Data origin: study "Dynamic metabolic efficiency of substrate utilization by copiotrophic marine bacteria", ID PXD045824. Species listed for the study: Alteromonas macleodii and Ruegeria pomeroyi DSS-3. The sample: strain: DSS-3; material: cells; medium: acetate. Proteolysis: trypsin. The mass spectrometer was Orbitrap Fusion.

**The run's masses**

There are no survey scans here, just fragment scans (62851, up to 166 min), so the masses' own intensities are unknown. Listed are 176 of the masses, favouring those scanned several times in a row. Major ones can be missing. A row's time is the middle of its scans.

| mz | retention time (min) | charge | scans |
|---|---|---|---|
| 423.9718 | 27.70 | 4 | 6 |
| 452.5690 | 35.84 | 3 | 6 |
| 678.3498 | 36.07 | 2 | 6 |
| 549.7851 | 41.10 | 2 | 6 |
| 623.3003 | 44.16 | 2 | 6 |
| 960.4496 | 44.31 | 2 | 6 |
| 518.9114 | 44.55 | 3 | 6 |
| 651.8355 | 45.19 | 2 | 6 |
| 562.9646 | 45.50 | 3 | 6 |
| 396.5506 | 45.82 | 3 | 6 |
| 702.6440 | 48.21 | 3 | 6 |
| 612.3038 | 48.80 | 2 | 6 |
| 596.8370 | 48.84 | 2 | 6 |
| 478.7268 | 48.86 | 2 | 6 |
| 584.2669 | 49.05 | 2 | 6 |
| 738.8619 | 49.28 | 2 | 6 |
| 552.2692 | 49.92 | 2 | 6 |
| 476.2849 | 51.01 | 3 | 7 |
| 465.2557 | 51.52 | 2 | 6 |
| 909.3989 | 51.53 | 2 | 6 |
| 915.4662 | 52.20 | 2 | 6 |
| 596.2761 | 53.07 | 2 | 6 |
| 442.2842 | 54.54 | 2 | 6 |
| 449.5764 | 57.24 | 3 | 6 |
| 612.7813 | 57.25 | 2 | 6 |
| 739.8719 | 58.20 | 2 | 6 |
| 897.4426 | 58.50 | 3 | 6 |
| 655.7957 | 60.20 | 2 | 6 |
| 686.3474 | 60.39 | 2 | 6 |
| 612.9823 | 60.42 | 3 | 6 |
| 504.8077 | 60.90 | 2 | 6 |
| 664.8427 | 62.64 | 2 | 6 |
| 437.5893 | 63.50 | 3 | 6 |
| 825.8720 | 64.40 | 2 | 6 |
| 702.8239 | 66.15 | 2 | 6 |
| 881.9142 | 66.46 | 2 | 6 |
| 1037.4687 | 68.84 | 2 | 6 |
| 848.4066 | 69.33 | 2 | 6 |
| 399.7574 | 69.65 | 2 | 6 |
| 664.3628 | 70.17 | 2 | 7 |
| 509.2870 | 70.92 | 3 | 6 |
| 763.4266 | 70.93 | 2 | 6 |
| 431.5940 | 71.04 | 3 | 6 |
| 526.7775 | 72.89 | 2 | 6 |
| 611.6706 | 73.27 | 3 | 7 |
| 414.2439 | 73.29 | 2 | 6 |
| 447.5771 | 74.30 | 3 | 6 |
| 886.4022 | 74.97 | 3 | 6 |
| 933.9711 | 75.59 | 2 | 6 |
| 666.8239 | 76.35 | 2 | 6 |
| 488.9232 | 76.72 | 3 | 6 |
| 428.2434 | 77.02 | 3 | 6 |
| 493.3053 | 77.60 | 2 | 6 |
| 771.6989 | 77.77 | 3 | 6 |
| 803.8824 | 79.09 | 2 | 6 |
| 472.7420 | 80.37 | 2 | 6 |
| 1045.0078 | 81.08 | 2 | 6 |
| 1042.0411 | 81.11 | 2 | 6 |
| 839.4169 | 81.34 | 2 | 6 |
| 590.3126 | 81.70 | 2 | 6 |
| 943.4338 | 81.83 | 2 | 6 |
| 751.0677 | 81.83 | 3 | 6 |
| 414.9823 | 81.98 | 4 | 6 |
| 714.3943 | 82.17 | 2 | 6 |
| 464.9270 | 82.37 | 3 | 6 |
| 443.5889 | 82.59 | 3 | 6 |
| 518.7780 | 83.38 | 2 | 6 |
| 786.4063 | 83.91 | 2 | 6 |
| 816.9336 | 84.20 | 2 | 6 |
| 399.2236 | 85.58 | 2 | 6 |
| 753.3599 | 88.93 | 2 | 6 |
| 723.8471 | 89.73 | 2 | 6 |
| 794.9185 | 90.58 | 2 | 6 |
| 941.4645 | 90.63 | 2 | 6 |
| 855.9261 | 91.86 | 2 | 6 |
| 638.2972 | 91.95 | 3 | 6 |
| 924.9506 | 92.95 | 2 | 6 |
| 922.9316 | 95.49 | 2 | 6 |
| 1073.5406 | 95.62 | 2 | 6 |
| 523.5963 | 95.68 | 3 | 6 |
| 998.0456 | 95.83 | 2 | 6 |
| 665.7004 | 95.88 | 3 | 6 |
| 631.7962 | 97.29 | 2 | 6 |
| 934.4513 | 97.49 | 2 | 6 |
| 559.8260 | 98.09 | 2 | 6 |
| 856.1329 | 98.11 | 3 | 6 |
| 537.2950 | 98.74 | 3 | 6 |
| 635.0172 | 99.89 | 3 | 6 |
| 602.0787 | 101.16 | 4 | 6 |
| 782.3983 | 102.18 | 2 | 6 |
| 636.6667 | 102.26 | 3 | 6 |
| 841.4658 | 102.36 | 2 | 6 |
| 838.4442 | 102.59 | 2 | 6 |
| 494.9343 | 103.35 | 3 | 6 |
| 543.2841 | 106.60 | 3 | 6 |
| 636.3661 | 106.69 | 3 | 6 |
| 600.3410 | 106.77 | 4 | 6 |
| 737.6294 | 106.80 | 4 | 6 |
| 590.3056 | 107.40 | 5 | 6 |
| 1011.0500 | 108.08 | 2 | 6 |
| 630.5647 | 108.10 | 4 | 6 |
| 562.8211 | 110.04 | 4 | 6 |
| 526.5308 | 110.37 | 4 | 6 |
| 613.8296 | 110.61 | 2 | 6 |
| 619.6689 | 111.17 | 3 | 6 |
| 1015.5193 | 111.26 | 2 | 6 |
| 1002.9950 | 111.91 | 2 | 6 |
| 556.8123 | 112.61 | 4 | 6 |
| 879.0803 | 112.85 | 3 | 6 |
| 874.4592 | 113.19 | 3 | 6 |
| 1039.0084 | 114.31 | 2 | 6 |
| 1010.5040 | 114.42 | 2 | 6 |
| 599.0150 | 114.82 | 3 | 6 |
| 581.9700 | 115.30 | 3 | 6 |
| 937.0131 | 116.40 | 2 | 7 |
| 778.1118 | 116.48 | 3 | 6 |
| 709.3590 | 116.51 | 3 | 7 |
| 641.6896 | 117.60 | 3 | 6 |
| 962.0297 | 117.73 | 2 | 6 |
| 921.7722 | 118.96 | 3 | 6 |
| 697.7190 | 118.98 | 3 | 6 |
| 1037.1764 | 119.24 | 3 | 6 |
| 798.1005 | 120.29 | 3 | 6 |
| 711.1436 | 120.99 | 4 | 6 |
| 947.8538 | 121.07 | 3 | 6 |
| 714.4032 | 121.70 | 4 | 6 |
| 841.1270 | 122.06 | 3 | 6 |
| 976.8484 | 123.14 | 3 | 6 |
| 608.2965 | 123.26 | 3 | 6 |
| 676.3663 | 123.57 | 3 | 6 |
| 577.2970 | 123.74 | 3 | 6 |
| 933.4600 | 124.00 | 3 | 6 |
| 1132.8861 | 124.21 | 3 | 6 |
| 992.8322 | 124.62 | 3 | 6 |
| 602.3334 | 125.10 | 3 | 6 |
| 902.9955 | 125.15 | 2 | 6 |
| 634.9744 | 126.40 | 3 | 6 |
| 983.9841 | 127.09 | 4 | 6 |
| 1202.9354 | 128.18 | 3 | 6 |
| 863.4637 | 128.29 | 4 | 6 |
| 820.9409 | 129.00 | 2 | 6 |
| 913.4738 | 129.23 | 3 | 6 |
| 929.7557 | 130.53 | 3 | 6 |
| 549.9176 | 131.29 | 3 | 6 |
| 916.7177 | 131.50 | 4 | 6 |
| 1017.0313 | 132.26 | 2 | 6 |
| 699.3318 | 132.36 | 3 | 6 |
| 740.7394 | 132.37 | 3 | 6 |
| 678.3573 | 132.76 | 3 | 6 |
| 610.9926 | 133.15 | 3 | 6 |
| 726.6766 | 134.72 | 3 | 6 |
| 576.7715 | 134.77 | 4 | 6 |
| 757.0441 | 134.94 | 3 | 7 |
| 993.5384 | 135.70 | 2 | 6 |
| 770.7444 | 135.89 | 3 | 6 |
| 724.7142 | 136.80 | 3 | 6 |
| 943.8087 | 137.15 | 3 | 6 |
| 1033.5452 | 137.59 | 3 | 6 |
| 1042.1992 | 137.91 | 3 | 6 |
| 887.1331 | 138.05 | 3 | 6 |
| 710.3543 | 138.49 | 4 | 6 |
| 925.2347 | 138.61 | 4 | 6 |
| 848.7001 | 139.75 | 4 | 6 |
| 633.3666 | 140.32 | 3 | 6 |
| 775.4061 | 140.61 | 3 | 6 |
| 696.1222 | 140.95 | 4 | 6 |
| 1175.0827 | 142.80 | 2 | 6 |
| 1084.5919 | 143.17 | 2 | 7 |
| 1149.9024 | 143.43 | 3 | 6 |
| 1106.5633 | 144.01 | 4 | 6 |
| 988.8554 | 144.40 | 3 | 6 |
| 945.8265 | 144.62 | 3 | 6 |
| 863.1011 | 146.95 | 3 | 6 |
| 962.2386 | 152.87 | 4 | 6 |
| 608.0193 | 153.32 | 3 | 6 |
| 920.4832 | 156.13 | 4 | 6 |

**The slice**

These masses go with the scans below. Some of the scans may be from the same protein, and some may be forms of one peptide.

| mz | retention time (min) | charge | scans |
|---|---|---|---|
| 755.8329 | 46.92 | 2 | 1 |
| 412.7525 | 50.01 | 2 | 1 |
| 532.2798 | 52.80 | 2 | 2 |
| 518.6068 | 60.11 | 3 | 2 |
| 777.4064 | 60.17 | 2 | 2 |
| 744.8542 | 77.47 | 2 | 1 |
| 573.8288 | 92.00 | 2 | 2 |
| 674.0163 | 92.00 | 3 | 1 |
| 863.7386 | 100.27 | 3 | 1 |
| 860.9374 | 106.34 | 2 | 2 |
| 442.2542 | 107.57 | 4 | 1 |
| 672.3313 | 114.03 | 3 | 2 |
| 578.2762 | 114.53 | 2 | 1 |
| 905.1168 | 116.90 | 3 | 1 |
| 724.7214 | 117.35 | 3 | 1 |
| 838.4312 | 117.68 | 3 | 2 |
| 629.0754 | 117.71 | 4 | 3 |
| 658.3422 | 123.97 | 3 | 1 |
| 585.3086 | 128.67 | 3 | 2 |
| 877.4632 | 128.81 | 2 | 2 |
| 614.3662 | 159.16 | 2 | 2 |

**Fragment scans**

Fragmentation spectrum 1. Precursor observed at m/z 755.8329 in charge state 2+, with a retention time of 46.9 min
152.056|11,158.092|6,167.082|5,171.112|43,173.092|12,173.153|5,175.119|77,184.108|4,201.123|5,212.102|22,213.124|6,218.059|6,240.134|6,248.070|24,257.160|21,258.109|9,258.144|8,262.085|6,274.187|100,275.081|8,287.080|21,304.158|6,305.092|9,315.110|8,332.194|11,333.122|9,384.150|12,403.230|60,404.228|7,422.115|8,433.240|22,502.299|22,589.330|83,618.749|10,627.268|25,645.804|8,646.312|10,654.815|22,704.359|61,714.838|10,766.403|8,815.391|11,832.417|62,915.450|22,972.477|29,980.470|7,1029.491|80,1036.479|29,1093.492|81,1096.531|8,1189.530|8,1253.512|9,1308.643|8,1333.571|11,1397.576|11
Suggested sequence: IGSC(cam)GGM(ox)QDSVEVR, 99%
Ion assignments: 158.092 (y1-NH3), 171.112 (b2), 175.119 (y1), 218.059 (internal C(cam)G), 240.134 (b3-H2O), 248.070 (internal SC(cam)), 257.160 (y2-NH3), 258.144 (b3), 262.085 (internal GGM(ox)), 274.187 (y2), 275.081 (internal C(cam)GG), 287.080 (internal GSC(cam)-H2O), 305.092 (internal GSC(cam)), 333.122 (internal GM(ox)Q), 403.230 (y3), 422.115 (internal C(cam)GGM(ox)), 502.299 (y4), 589.330 (y5), 618.749 (y11-NH3++), 627.268 (y11++), 704.359 (y6), 815.391 (y7-NH3), 832.417 (y7), 915.450 (y8-CH4SO), 972.477 (y9-CH4SO), 1029.491 (y10-CH4SO), 1036.479 (y9), 1093.492 (y10), 1189.530 (y11-CH4SO), 1397.576 (y13)

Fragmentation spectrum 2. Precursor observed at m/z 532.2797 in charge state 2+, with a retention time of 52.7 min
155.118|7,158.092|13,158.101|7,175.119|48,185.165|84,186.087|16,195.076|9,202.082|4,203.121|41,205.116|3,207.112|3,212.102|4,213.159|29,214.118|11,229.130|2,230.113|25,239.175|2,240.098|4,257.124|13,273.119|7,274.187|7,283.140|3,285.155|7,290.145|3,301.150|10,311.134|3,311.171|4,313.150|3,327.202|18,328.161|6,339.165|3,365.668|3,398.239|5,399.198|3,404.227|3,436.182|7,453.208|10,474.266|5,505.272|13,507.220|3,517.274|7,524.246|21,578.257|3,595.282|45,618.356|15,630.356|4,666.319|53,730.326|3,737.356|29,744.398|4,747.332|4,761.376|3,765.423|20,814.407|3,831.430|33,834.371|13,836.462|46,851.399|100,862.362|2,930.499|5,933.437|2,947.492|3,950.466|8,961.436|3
Suggested sequence: LVNAAAAYDR, 99%
Ion assignments: 158.092 (y1-NH3), 175.119 (y1), 185.165 (a2), 186.087 (internal NA), 213.159 (b2), 214.118 (internal VN), 257.124 (internal NAA), 273.119 (y2-NH3), 285.155 (internal VNA), 290.145 (y2), 327.202 (b3), 328.161 (internal NAAA), 398.239 (b4), 436.182 (y3-NH3), 453.208 (y3), 507.220 (y4-NH3), 524.246 (y4), 578.257 (y5-NH3), 595.282 (y5), 666.319 (y6), 737.356 (y7), 834.371 (y8-NH3), 851.399 (y8), 933.437 (y9-NH3), 950.466 (y9)
Probable second peptide in the scan: MVSNINEVR (2+, m/z 531.27): 274.187 (y2), 517.274 (y4), 630.356 (y5), 744.398 (y6), 831.430 (y7), 930.499 (y8)

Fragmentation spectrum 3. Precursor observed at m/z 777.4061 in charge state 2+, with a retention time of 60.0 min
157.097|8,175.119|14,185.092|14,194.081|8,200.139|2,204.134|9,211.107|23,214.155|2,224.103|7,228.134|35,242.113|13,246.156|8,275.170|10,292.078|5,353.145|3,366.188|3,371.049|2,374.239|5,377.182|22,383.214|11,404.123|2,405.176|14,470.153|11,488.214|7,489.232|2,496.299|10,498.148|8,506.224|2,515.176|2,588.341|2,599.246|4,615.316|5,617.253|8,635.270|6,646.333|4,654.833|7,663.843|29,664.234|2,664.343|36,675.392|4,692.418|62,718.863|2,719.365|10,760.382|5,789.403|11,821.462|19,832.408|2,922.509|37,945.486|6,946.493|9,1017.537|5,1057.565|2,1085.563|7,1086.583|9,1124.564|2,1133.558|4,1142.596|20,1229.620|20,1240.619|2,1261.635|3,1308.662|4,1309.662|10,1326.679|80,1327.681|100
Suggested sequence: VQPSGYTEPVLHAR, 99%
Ion assignments: 157.097 (internal PS-CO), 175.119 (y1), 185.092 (internal PS), 200.139 (a2), 211.107 (b2-NH3), 224.103 (internal PSG-H2O), 228.134 (b2), 242.113 (internal PSG), 246.156 (y2), 366.188 (y3-NH3), 383.214 (y3), 405.176 (internal PSGY), 496.299 (y4), 506.224 (internal PSGYT), 615.316 (y11++), 635.270 (internal PSGYTE), 654.833 (b12++), 663.843 (y12++), 664.343 (y12++ isotope), 675.392 (y6-NH3), 692.418 (y6), 718.863 (y13-H2O++), 719.365 (y13-NH3++), 821.462 (y7), 922.509 (y8), 1085.563 (y9), 1142.596 (y10), 1229.620 (y11), 1308.662 (b12), 1309.662 (y12-NH3), 1326.679 (y12), 1327.681 (y12 isotope)

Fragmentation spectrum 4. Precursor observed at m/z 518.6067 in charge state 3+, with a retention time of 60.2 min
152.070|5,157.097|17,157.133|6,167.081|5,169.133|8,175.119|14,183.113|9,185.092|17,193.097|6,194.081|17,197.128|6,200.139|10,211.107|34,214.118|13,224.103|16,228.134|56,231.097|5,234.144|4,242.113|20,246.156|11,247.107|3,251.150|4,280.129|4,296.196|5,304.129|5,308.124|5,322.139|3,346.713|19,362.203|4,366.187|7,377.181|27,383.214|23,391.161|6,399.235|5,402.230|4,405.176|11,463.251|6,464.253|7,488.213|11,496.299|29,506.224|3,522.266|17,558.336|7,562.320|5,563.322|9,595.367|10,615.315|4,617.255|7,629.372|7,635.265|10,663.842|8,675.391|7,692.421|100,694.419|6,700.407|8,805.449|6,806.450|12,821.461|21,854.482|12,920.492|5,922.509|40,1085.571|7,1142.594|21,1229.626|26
The same neutral mass as scan 3, in a different charge state and at about the same time. The peaks in common include that scan's y6, y7, y8, y9, y10, y11, y11++ and y12++.
Suggested sequence: VQPSGYTEPVLHAR, 99%
Ion assignments: 157.097 (internal PS-CO), 167.081 (internal PS-H2O), 169.133 (internal PV-CO), 175.119 (y1), 185.092 (internal PS), 197.128 (internal PV), 200.139 (a2), 211.107 (b2-NH3), 224.103 (internal PSG-H2O), 228.134 (b2), 231.097 (internal TE), 242.113 (internal PSG), 246.156 (y2), 251.150 (internal LH), 304.129 (internal GYT-H2O), 308.124 (internal SGY), 322.139 (internal GYT), 346.713 (y6++), 366.187 (y3-NH3), 383.214 (y3), 402.230 (y7-H2O++), 405.176 (internal PSGY), 496.299 (y4), 506.224 (internal PSGYT), 595.367 (y5), 615.315 (y11++), 635.265 (internal PSGYTE), 663.842 (y12++), 675.391 (y6-NH3), 692.421 (y6), 821.461 (y7), 922.509 (y8), 1085.571 (y9), 1142.594 (y10), 1229.626 (y11)

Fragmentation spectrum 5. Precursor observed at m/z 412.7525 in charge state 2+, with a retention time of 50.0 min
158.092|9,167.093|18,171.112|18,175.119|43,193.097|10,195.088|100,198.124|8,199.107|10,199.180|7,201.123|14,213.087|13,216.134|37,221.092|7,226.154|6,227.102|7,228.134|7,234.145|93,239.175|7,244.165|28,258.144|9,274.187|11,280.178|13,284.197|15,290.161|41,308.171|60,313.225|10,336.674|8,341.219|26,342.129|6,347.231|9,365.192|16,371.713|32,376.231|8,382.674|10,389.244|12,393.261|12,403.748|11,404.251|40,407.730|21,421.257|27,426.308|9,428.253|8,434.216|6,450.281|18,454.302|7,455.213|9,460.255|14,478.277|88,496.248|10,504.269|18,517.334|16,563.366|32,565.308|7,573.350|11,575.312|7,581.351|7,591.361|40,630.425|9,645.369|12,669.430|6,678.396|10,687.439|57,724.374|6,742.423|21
Suggested sequence: HGLIGLSK, 99%
Ion assignments: 167.093 (a2), 171.112 (internal GL), 195.088 (b2), 201.123 (internal LS), 216.134 (y2-H2O), 234.145 (y2), 258.144 (internal GLS), 280.178 (a3), 284.197 (internal GLI), 290.161 (b3-H2O), 308.171 (b3), 341.219 (internal GLIG), 347.231 (y3), 393.261 (a4), 403.748 (prec-H2O++), 404.251 (y4), 421.257 (b4), 450.281 (a5), 478.277 (b5), 517.334 (y5), 563.366 (a6), 573.350 (b6-H2O), 591.361 (b6), 669.430 (y7-H2O), 678.396 (b7), 687.439 (y7)

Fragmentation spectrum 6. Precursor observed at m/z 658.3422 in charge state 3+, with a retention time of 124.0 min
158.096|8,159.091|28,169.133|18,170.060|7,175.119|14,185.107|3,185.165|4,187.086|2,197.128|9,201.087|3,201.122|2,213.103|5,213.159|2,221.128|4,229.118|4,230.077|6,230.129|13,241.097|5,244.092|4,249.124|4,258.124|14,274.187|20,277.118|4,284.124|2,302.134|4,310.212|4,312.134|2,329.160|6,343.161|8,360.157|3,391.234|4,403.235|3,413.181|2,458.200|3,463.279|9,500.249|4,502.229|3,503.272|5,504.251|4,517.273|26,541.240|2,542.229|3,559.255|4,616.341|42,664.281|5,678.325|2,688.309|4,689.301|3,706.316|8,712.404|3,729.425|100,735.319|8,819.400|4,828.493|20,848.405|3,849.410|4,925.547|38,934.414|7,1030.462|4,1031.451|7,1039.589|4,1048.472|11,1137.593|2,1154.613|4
Suggested sequence: WAAETFLDNPVLVNEVR, 99%
Ion assignments: 159.091 (W immonium), 169.133 (internal PV-CO), 175.119 (y1), 185.165 (internal VL-CO), 197.128 (internal PV), 201.087 (internal AE), 201.122 (internal LD-CO), 213.159 (internal VL), 221.128 (internal TF-CO), 229.118 (internal LD), 230.077 (internal DN), 230.129 (a2), 244.092 (internal NE), 249.124 (internal TF), 258.124 (b2), 274.187 (y2), 284.124 (internal AET-H2O), 302.134 (internal AET), 310.212 (internal PVL), 329.160 (b3), 343.161 (internal LDN), 458.200 (b4), 463.279 (y8++), 500.249 (y4-NH3), 517.273 (y4), 541.240 (b5-H2O), 559.255 (b5), 616.341 (y5), 678.325 (a6), 688.309 (b6-H2O), 706.316 (b6), 712.404 (y6-NH3), 729.425 (y6), 819.400 (b7), 828.493 (y7), 925.547 (y8), 1030.462 (b9-H2O), 1031.451 (b9-NH3), 1039.589 (y9), 1048.472 (b9), 1137.593 (y10-NH3), 1154.613 (y10)

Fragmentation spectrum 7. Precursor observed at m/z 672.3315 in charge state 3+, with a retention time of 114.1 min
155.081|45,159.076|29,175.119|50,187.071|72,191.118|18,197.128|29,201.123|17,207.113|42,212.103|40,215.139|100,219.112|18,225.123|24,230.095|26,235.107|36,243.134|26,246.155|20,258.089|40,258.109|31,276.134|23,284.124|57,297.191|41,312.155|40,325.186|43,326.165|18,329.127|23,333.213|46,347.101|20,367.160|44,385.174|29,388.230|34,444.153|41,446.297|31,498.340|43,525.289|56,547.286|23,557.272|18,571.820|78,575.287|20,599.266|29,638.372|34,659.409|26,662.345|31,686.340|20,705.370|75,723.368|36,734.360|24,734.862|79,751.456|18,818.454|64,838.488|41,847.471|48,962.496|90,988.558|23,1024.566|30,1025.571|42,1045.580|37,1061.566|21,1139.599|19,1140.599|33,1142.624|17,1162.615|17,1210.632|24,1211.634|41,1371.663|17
Suggested sequence: ELSFAPC(cam)ADWSLLHAAAR, 99%
Ion assignments: 175.119 (y1), 215.139 (a2), 225.123 (b2-H2O), 243.134 (b2), 246.155 (y2), 312.155 (b3-H2O), 329.127 (internal APC(cam)), 347.101 (internal C(cam)AD), 388.230 (y4), 444.153 (internal PC(cam)AD), 525.289 (y5), 638.372 (y6), 734.360 (y13++), 751.456 (y7), 838.488 (y8), 1024.566 (y9), 1139.599 (y10), 1210.632 (y11)
Probable second peptide in the scan: SDPGGLLSQMLAR (2+, m/z 672.85): 705.370 (y6), 818.454 (y7), 988.558 (y9), 1045.580 (y10)

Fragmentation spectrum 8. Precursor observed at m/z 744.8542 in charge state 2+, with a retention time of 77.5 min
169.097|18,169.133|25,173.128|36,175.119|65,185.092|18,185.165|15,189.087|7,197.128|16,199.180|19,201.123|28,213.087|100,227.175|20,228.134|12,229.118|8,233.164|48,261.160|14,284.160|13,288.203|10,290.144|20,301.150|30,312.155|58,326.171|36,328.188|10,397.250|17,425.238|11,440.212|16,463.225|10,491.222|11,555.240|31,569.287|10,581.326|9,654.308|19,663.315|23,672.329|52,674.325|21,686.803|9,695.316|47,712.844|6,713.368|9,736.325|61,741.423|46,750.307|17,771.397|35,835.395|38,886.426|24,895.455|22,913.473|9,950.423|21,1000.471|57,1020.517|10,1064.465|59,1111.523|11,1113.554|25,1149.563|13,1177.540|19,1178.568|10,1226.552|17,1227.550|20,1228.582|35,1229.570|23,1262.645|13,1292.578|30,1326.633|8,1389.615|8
Suggested sequence: VPDINDVGLM(ox)EDR, 99%
Ion assignments: 169.133 (a2), 175.119 (y1), 197.128 (b2), 284.160 (a3), 290.144 (y2), 312.155 (b3), 326.171 (internal PDI), 425.238 (b4), 440.212 (internal PDIN), 555.240 (internal PDIND), 654.308 (b6), 663.315 (y12-CH4SO++), 672.329 (y6-CH4SO), 686.803 (y12-NH3++), 695.316 (y12++), 736.325 (y6), 771.397 (y7-CH4SO), 835.395 (y7), 886.426 (y8-CH4SO), 950.423 (y8), 1000.471 (y9-CH4SO), 1064.465 (y9), 1113.554 (y10-CH4SO), 1177.540 (y10), 1228.582 (y11-CH4SO), 1292.578 (y11), 1389.615 (y12)
Probable second peptide in the scan: LFDSEGEQTGYLK (2+, m/z 743.86): 261.160 (b2), 581.326 (y5), 895.455 (y8), 1111.523 (y10), 1226.552 (y11)

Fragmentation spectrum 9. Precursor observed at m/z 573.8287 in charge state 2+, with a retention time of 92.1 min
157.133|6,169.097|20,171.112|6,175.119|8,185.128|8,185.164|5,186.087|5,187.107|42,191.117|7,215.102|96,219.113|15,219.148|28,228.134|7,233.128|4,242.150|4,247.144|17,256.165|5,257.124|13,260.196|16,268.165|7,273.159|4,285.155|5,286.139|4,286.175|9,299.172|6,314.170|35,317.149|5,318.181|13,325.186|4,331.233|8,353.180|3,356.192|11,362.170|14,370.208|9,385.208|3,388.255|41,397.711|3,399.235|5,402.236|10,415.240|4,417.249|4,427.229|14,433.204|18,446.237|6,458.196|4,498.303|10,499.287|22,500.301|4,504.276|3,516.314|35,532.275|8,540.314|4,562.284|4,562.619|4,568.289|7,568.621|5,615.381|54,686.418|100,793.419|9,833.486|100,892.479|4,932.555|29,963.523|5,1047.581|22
Suggested sequence: VDVFAVQGALK, 99%
Ion assignments: 157.133 (internal AL-CO), 171.112 (internal AV), 185.128 (internal AL), 186.087 (internal QG), 187.107 (a2), 191.117 (internal FA-CO), 215.102 (b2), 219.113 (internal FA), 219.148 (internal VF-CO), 228.134 (internal VQ), 242.150 (internal GAL), 247.144 (internal VF), 257.124 (internal QGA), 260.196 (y2), 285.155 (internal VQG), 286.175 (a3), 299.172 (internal AVQ), 314.170 (b3), 318.181 (internal VFA), 331.233 (y3), 356.192 (internal AVQG), 362.170 (internal DVF), 370.208 (internal QGAL), 388.255 (y4), 417.249 (y8++), 433.204 (internal DVFA), 446.237 (internal FAVQ), 499.287 (y5-NH3), 516.314 (y5), 532.275 (b5), 615.381 (y6), 686.418 (y7), 833.486 (y8), 932.555 (y9), 1047.581 (y10)

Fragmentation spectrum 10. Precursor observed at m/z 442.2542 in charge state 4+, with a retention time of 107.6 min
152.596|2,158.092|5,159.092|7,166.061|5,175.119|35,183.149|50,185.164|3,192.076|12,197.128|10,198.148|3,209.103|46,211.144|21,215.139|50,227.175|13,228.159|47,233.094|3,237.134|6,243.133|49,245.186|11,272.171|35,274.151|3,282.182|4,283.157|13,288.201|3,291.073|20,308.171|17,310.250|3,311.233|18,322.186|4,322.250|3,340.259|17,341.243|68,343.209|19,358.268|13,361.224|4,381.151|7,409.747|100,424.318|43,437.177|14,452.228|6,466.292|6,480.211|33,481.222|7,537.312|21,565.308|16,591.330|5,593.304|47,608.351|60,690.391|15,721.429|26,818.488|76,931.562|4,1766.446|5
Suggested sequence: AHVDGILEIPLASFRK, 99%
Ion assignments: 183.149 (internal IP-CO), 209.103 (b2), 211.144 (internal IP), 215.139 (internal LE-CO), 227.175 (internal IL), 237.134 (internal HV), 243.133 (internal LE), 282.182 (internal PLA), 308.171 (b3), 361.224 (y6++), 409.747 (y7++), 466.292 (y8++), 537.312 (y4), 565.308 (a6), 591.330 (y5-NH3), 593.304 (b6), 608.351 (y5), 721.429 (y6), 818.488 (y7), 931.562 (y8)

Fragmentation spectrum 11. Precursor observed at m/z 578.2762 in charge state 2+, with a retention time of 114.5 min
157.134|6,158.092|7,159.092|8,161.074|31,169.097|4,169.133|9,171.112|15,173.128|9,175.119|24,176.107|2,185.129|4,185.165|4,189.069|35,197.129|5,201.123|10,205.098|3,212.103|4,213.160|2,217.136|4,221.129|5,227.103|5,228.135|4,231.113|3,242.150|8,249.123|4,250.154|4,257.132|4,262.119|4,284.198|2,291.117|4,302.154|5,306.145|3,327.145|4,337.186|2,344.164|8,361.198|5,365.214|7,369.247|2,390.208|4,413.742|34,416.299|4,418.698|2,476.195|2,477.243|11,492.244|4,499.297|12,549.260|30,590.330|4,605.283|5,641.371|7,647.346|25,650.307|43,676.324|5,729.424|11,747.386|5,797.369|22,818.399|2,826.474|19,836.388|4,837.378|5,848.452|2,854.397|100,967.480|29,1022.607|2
Suggested sequence: GMLGFTGMWR, 99%
Ion assignments: 158.092 (y1-NH3), 159.092 (W immonium), 161.074 (a2), 171.112 (internal LG), 175.119 (y1), 189.069 (b2), 205.098 (internal GF), 221.129 (internal FT-CO), 231.113 (internal FT-H2O), 249.123 (internal FT), 302.154 (b3), 306.145 (internal GFT), 361.198 (y2), 418.698 (y7-H2O++), 476.195 (internal TGMW), 549.260 (y4), 650.307 (y5), 797.369 (y6), 836.388 (y7-H2O), 837.378 (y7-NH3), 854.397 (y7), 967.480 (y8)

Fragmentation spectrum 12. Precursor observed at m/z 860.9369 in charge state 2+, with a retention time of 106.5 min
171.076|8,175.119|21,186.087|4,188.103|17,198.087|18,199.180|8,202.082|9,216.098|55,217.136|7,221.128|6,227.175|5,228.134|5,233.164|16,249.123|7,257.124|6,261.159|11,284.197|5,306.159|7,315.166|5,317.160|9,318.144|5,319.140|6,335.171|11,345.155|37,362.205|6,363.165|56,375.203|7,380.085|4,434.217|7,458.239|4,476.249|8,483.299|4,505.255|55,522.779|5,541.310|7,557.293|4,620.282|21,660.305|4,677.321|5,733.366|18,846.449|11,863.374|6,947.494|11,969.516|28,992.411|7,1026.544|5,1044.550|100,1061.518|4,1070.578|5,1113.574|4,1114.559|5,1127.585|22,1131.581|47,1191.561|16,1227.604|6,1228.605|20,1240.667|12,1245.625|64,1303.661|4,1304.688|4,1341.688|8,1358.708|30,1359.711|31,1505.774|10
Suggested sequence: NTFLNSPTLLDAQMR, 99%
Ion assignments: 175.119 (y1), 188.103 (a2), 198.087 (b2-H2O), 199.180 (internal LL-CO), 202.082 (internal NS), 216.098 (b2), 221.128 (internal TF-CO), 227.175 (internal LL), 228.134 (internal LN), 233.164 (internal FL-CO), 249.123 (internal TF), 261.159 (internal FL), 306.159 (y2), 315.166 (internal LNS), 335.171 (a3), 345.155 (b3-H2O), 362.205 (internal TFL), 363.165 (b3), 375.203 (internal FLN), 434.217 (y3), 458.239 (b4-H2O), 476.249 (b4), 505.255 (y4), 522.779 (y9++), 557.293 (y10-H2O++), 620.282 (y5), 677.321 (b6), 733.366 (y6), 846.449 (y7), 947.494 (y8), 1026.544 (y9-H2O), 1044.550 (y9), 1113.574 (y10-H2O), 1114.559 (y10-NH3), 1131.581 (y10), 1227.604 (y11-H2O), 1228.605 (y11-NH3), 1245.625 (y11), 1341.688 (y12-NH3), 1358.708 (y12), 1359.711 (y12 isotope), 1505.774 (y13)

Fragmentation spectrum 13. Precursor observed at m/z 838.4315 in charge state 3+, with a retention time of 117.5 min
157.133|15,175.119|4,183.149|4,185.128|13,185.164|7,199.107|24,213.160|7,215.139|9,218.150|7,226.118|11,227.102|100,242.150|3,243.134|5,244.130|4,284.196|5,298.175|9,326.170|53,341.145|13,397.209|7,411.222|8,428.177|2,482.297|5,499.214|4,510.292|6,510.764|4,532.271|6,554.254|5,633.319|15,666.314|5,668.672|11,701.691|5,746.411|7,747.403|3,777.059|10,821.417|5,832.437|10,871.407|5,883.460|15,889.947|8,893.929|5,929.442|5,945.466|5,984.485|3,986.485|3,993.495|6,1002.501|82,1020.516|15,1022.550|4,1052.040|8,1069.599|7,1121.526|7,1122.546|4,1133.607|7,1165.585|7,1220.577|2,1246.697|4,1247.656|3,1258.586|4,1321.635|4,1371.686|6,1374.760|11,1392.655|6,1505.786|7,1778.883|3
Suggested sequence: ALPEVPQDSAMGALIHHITGGAEAK, 99%
Ion assignments: 157.133 (a2), 185.128 (b2), 199.107 (internal PE-CO), 215.139 (internal IT), 218.150 (y2), 226.118 (internal PQ), 227.102 (internal PE), 242.150 (internal GAL), 326.170 (internal PEV), 341.145 (internal PQD), 411.222 (b4), 428.177 (internal PQDS), 482.297 (a5), 499.214 (internal PQDSA), 510.292 (b5), 510.764 (y10++), 532.271 (y6), 633.319 (y7), 746.411 (y8), 777.059 (y23+++), 832.437 (y17++), 883.460 (y9), 889.947 (y18++), 945.466 (y19-NH3++), 993.495 (y20-H2O++), 1002.501 (y20++), 1020.516 (y10), 1052.040 (y21++), 1121.526 (b11-H2O), 1133.607 (y11), 1246.697 (y12), 1374.760 (y14), 1505.786 (y15), 1778.883 (y18)

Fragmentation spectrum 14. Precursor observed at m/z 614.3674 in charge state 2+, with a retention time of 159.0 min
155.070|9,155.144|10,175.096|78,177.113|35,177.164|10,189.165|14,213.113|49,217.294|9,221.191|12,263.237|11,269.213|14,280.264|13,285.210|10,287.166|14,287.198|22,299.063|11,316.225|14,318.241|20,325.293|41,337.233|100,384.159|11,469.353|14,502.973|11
Suggested sequence: none found

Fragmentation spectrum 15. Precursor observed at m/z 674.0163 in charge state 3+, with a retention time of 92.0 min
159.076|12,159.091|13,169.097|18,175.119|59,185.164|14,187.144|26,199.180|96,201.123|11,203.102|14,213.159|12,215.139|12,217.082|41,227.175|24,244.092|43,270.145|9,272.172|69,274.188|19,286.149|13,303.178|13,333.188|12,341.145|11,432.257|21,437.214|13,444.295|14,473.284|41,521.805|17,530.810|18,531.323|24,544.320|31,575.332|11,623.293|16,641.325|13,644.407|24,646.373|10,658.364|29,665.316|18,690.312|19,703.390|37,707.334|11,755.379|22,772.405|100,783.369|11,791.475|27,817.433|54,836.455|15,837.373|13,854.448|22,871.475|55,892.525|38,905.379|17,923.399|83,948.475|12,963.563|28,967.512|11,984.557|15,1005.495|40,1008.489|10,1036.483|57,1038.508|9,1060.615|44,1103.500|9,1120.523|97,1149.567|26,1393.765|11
Suggested sequence: EVAHWGGADILVNNAGIQR, 99%
Ion assignments: 159.091 (W immonium), 175.119 (y1), 201.123 (a2), 244.092 (internal GAD), 286.149 (y2-NH3), 303.178 (y2), 437.214 (b4), 473.284 (y4), 544.320 (y5), 623.293 (b5), 658.364 (y6), 755.379 (y7-NH3), 772.405 (y7), 854.448 (y8-NH3), 871.475 (y8), 923.399 (b9), 984.557 (y9), 1008.489 (a10), 1036.483 (b10), 1149.567 (b11)
Probable second peptide in the scan: LIDGMNGAMGIVR (2+, m/z 673.85): 227.175 (b2), 274.188 (y2), 444.295 (y4), 575.332 (y5), 646.373 (y6), 703.390 (y7), 817.433 (y8), 948.475 (y9), 1005.495 (y10), 1120.523 (y11)

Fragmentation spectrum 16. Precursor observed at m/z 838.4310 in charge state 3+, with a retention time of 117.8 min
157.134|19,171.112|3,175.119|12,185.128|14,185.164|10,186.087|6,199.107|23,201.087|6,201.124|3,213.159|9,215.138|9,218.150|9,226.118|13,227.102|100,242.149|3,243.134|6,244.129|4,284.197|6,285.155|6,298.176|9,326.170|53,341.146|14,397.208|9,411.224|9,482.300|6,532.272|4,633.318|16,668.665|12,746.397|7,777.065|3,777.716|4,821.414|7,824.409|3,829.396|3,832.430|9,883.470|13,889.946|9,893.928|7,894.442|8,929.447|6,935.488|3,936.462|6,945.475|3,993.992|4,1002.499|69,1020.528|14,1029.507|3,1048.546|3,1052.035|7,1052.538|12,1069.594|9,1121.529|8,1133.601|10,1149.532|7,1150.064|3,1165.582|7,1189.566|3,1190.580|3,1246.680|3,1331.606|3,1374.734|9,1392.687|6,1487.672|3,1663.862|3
The same precursor as scan 13 and at about the same time. Recurring here: scan 13's y10, y11, y12, y14, y17++, y18++, y20++ and y21++.
Suggested sequence: ALPEVPQDSAMGALIHHITGGAEAK, 99%
Ion assignments: 157.134 (a2), 185.128 (b2), 186.087 (internal GGA), 201.124 (y2-NH3), 218.150 (y2), 242.149 (internal GAL), 326.170 (internal PEV), 341.146 (internal PQD), 411.224 (b4), 532.272 (y6), 633.318 (y7), 746.397 (y8), 832.430 (y17++), 883.470 (y9), 889.946 (y18++), 993.992 (y20-NH3++), 1002.499 (y20++), 1020.528 (y10), 1048.546 (b21++), 1052.035 (y21++), 1052.538 (y21++ isotope), 1121.529 (b11-H2O), 1133.601 (y11), 1246.680 (y12), 1374.734 (y14), 1663.862 (y17)

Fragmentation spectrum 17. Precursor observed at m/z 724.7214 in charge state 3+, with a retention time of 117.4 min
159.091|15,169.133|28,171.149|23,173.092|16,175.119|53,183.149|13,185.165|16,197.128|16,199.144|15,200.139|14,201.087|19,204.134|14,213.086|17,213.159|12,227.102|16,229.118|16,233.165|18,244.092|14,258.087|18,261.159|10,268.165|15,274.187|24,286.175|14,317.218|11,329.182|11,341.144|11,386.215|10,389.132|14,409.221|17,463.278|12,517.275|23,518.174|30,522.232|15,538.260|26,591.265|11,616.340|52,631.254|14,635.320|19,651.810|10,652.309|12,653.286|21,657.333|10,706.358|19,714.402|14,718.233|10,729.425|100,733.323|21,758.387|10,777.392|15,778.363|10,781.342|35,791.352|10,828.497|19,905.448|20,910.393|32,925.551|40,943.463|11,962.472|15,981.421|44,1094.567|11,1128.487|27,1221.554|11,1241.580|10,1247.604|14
Compared with scan 6, this peptide measures about 199.14 Da heavier. Recurring here: that scan's y1, y2, y4, y5, y6, y7, y8 and y8++. Shifted by that mass: scan 6's b4 to 657.333 (b6 here), b5 to 758.387 (b7 here), b6 to 905.448 (b8 here), b9 to 1247.604 (b11 here).
Suggested sequence: AKWAAETFLDNPVLVNEVR, 99%
Ion assignments: 159.091 (W immonium), 175.119 (y1), 200.139 (b2), 274.187 (y2), 386.215 (b3), 463.278 (y8++), 517.275 (y4), 616.340 (y5), 657.333 (b6), 729.425 (y6), 758.387 (b7), 828.497 (y7), 905.448 (b8), 925.551 (y8), 1247.604 (b11)
Probable second peptide in the scan: VVSMPC(cam)MELFAEQDEAYR (3+, m/z 725.66): 199.144 (b2), 286.175 (b3), 409.221 (y3), 538.260 (y4), 653.286 (y5), 781.342 (y6), 910.393 (y7), 981.421 (y8), 1128.487 (y9), 1241.580 (y10)

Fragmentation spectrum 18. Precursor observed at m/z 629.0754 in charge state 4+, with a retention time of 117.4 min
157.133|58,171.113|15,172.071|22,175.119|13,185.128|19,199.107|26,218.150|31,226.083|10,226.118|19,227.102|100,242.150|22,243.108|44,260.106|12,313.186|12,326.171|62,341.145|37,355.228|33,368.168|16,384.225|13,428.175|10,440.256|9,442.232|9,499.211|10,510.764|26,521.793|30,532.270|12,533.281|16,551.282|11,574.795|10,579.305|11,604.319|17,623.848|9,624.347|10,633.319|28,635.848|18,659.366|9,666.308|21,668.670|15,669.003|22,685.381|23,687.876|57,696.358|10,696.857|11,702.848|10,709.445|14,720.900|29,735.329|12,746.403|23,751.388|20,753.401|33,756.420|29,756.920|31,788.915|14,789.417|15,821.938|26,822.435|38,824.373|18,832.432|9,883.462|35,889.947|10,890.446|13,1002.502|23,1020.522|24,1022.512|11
Same neutral mass as scan 13, in a different charge state and at about the same time. Shared peaks include that scan's y7, y8, y9, y10, y10++, y17++, y18++ and y20++.
Suggested sequence: ALPEVPQDSAMGALIHHITGGAEAK, 99%
Ion assignments: 157.133 (a2), 185.128 (b2), 218.150 (y2), 242.150 (internal GAL), 260.106 (internal AMG), 326.171 (internal PEV), 341.145 (internal PQD), 428.175 (internal PQDS), 442.232 (y9++), 499.211 (internal PQDSA), 510.764 (y10++), 532.270 (y6), 551.282 (internal PEVPQ), 623.848 (y12++), 624.347 (y12++ isotope), 633.319 (y7), 659.366 (y13++), 666.308 (internal PEVPQD), 668.670 (y20+++), 669.003 (y20+++ isotope), 687.876 (y14++), 746.403 (y8), 753.401 (y15++), 788.915 (y16++), 789.417 (y16++ isotope), 832.432 (y17++), 883.462 (y9), 889.947 (y18++), 890.446 (y18++ isotope), 1002.502 (y20++), 1020.522 (y10)

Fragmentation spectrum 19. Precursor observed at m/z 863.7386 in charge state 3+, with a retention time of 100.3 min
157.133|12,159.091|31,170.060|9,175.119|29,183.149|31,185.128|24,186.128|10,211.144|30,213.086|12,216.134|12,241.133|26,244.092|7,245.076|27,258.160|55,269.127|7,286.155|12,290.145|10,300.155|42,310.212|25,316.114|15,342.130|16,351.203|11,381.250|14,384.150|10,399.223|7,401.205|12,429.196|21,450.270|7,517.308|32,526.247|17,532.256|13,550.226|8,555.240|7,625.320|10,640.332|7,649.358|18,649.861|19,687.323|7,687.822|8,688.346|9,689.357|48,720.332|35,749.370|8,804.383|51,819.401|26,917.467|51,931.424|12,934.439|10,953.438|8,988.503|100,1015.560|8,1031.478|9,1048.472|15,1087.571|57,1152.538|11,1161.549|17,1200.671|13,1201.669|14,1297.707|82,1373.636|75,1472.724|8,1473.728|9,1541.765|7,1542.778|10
Suggested sequence: WVDQGVGC(cam)SKVPDINDVGLMEDR, 99%
Ion assignments: 159.091 (W immonium), 175.119 (y1), 258.160 (a2), 286.155 (b2), 290.145 (y2), 401.205 (y7-H2O++), 550.226 (y4), 555.240 (internal PDIND), 687.323 (y12++), 687.822 (y12++ isotope), 720.332 (y6), 819.401 (y7), 934.439 (y8), 1048.472 (y9), 1152.538 (y21++), 1161.549 (y10), 1373.636 (y12), 1472.724 (y13), 1473.728 (y13 isotope), 1541.765 (b14), 1542.778 (b14 isotope)
Probable second peptide in the scan: IADEPIVALDGDTAGLR (2+, m/z 863.45): 185.128 (b2), 300.155 (b3), 429.196 (b4), 517.308 (y5), 526.247 (b5), 689.357 (y7), 804.383 (y8), 917.467 (y9), 988.503 (y10), 1087.571 (y11), 1297.707 (y13)

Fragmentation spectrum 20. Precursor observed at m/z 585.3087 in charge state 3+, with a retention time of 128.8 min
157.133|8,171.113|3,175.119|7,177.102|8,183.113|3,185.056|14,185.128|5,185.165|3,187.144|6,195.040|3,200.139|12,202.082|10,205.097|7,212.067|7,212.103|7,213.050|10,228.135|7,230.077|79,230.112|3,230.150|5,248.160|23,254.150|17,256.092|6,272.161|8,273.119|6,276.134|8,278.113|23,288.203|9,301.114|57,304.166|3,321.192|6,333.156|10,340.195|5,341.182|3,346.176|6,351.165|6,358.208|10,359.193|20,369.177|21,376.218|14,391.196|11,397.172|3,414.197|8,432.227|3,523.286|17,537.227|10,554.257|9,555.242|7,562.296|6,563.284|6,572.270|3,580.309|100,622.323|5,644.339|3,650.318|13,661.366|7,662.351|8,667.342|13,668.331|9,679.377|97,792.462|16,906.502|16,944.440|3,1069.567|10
Suggested sequence: DNALGTLYNIVGFQTK, 99%
Ion assignments: 157.133 (internal AL-CO), 171.113 (internal LG), 177.102 (internal GF-CO), 185.128 (internal AL), 200.139 (internal NI-CO), 202.082 (a2), 205.097 (internal GF), 212.067 (b2-H2O), 212.103 (internal QT-H2O), 213.050 (b2-NH3), 228.135 (internal NI), 230.077 (b2), 230.112 (internal QT), 230.150 (y2-H2O), 248.160 (y2), 254.150 (internal LGT-H2O), 272.161 (internal LGT), 273.119 (a3), 276.134 (internal FQ), 278.113 (internal YN), 301.114 (b3), 304.166 (internal VGF), 333.156 (internal GFQ), 340.195 (y6++), 358.208 (y3-H2O), 359.193 (y3-NH3), 376.218 (y3), 391.196 (internal LYN), 397.172 (b4-NH3), 414.197 (b4), 432.227 (internal VGFQ), 523.286 (y4), 554.257 (b6-H2O), 555.242 (b6-NH3), 562.296 (y5-H2O), 563.284 (y5-NH3), 572.270 (b6), 580.309 (y5), 661.366 (y6-H2O), 662.351 (y6-NH3), 667.342 (b7-H2O), 668.331 (b7-NH3), 679.377 (y6), 792.462 (y7), 906.502 (y8), 944.440 (b9-H2O), 1069.567 (y9)

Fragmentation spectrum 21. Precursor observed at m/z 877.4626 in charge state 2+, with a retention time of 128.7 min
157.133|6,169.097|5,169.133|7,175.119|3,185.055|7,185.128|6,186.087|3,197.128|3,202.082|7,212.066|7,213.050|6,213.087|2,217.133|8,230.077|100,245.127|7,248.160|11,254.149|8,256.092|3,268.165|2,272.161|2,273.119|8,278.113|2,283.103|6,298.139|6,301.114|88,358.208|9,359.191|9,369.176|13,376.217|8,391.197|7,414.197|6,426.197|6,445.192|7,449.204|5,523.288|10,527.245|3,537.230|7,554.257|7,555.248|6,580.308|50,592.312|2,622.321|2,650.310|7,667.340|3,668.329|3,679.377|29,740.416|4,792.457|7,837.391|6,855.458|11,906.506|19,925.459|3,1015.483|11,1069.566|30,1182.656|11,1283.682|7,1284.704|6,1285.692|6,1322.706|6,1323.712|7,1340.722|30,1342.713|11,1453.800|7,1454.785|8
The same neutral mass as scan 20, in a different charge state and at about the same time. The peaks in common include that scan's y2, y3, y4, y5, y6, y7, y8 and y9.
Suggested sequence: DNALGTLYNIVGFQTK, 99%
Ion assignments: 157.133 (internal AL-CO), 185.128 (internal AL), 186.087 (internal NA), 202.082 (a2), 212.066 (b2-H2O), 213.050 (b2-NH3), 230.077 (b2), 248.160 (y2), 254.149 (internal LGT-H2O), 272.161 (internal LGT), 273.119 (a3), 278.113 (internal YN), 283.103 (b3-H2O), 301.114 (b3), 358.208 (y3-H2O), 359.191 (y3-NH3), 376.217 (y3), 391.197 (internal LYN), 414.197 (b4), 523.288 (y4), 554.257 (b6-H2O), 555.248 (b6-NH3), 580.308 (y5), 667.340 (b7-H2O), 668.329 (b7-NH3), 679.377 (y6), 792.457 (y7), 906.506 (y8), 1069.566 (y9), 1182.656 (y10), 1283.682 (y11), 1322.706 (y12-H2O), 1323.712 (y12-NH3), 1340.722 (y12), 1453.800 (y13)

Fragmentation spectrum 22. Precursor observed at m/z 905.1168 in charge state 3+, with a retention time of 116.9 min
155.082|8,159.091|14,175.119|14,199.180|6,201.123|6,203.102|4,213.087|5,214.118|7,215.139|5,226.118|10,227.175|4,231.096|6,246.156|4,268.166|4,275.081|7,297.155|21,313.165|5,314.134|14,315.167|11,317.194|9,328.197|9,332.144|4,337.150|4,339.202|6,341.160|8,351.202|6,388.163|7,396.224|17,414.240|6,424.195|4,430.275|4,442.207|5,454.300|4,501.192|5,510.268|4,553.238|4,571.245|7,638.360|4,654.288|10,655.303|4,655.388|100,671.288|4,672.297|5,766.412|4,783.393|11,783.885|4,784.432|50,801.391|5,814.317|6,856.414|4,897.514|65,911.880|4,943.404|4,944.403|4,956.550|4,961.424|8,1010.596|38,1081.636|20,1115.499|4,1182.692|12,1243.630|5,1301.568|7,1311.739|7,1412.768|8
Suggested sequence: GGVTVNC(cam)IC(cam)PGWTETAILEPQIAAR, 99%
Ion assignments: 155.082 (internal PG), 159.091 (W immonium), 175.119 (y1), 199.180 (internal IL-CO), 201.123 (internal VT), 203.102 (internal TE-CO), 213.087 (internal TE-H2O), 214.118 (b3), 226.118 (internal PQ), 227.175 (internal IL), 231.096 (internal TE), 246.156 (y2), 275.081 (internal NC(cam)), 297.155 (b4-H2O), 314.134 (internal TET-H2O), 315.167 (b4), 317.194 (y3), 328.197 (y6++), 332.144 (internal TET), 339.202 (internal PQI), 341.160 (internal PGW), 388.163 (internal NC(cam)I), 396.224 (b5-H2O), 414.240 (b5), 430.275 (y4), 442.207 (internal PGWT), 501.192 (internal C(cam)PGW), 510.268 (b6-H2O), 638.360 (y6-NH3), 655.388 (y6), 671.288 (b7-NH3), 672.297 (internal PGWTET), 766.412 (y7-H2O), 784.432 (y7), 801.391 (b8), 897.514 (y8), 943.404 (b9-H2O), 944.403 (b9-NH3), 961.424 (b9), 1010.596 (y9), 1081.636 (y10), 1115.499 (b11), 1182.692 (y11), 1301.568 (b12), 1311.739 (y12), 1412.768 (y13)

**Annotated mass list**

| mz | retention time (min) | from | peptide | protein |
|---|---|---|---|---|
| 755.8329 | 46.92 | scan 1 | IGSC(cam)GGM(ox)QDSVEVR | deoD |
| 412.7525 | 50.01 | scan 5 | HGLIGLSK | 3-hydroxybutyrate dehydrogenase, putative (Q5LUN8) |
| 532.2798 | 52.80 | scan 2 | LVNAAAAYDR | coaX |
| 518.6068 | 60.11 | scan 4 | VQPSGYTEPVLHAR | glcB |
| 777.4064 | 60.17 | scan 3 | VQPSGYTEPVLHAR | glcB |
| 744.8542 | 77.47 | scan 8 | VPDINDVGLM(ox)EDR | glcB |
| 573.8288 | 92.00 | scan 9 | VDVFAVQGALK | glcB |
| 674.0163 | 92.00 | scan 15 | EVAHWGGADILVNNAGIQR | 3-hydroxybutyrate dehydrogenase, putative (Q5LUN8) |
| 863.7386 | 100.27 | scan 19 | WVDQGVGC(cam)SKVPDINDVGLMEDR | glcB |
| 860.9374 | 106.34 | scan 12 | NTFLNSPTLLDAQMR | trmFO |
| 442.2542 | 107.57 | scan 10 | AHVDGILEIPLASFRK | glcB |
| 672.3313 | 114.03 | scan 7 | ELSFAPC(cam)ADWSLLHAAAR | deoD |
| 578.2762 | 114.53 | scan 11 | GMLGFTGMWR | deoD |
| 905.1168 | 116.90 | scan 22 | GGVTVNC(cam)IC(cam)PGWTETAILEPQIAAR | 3-hydroxybutyrate dehydrogenase, putative (Q5LUN8) |
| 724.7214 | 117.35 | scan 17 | AKWAAETFLDNPVLVNEVR | deoD |
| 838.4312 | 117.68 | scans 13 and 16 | ALPEVPQDSAMGALIHHITGGAEAK | trmFO |
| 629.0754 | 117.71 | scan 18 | ALPEVPQDSAMGALIHHITGGAEAK | trmFO |
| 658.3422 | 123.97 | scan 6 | WAAETFLDNPVLVNEVR | deoD |
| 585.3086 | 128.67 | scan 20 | DNALGTLYNIVGFQTK | trmFO |
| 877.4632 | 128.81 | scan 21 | DNALGTLYNIVGFQTK | trmFO |
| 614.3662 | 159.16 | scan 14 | unlabelled | - |

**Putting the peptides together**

- Scans 1, 6, 7, 11 and 17: 5 peptides of Purine nucleoside phosphorylase DeoD-type (deoD, Q5LXG0). These scans cover residues 25-53, 88-101 and 122-139 of its 236 residues.
- Scans 3, 4, 8, 9, 10 and 19: 5 peptides of Malate synthase G (glcB, Q5LPK9). These scans cover residues 546-556, 562-577, 601-623 and 692-705 of its 715 residues.
- Scans 5, 15 and 22: 3 peptides of 3-hydroxybutyrate dehydrogenase, putative (SPO1015, Q5LUN8). These scans cover residues 78-96, 161-168 and 183-207 of its 267 residues.
- Scans 12, 13, 16, 18, 20 and 21: 3 peptides of Methylenetetrahydrofolate--tRNA-(uracil-5-)-methyltransferase TrmFO (trmFO, Q5LST0). These scans cover residues 275-290, 320-334 and 375-399 of its 449 residues.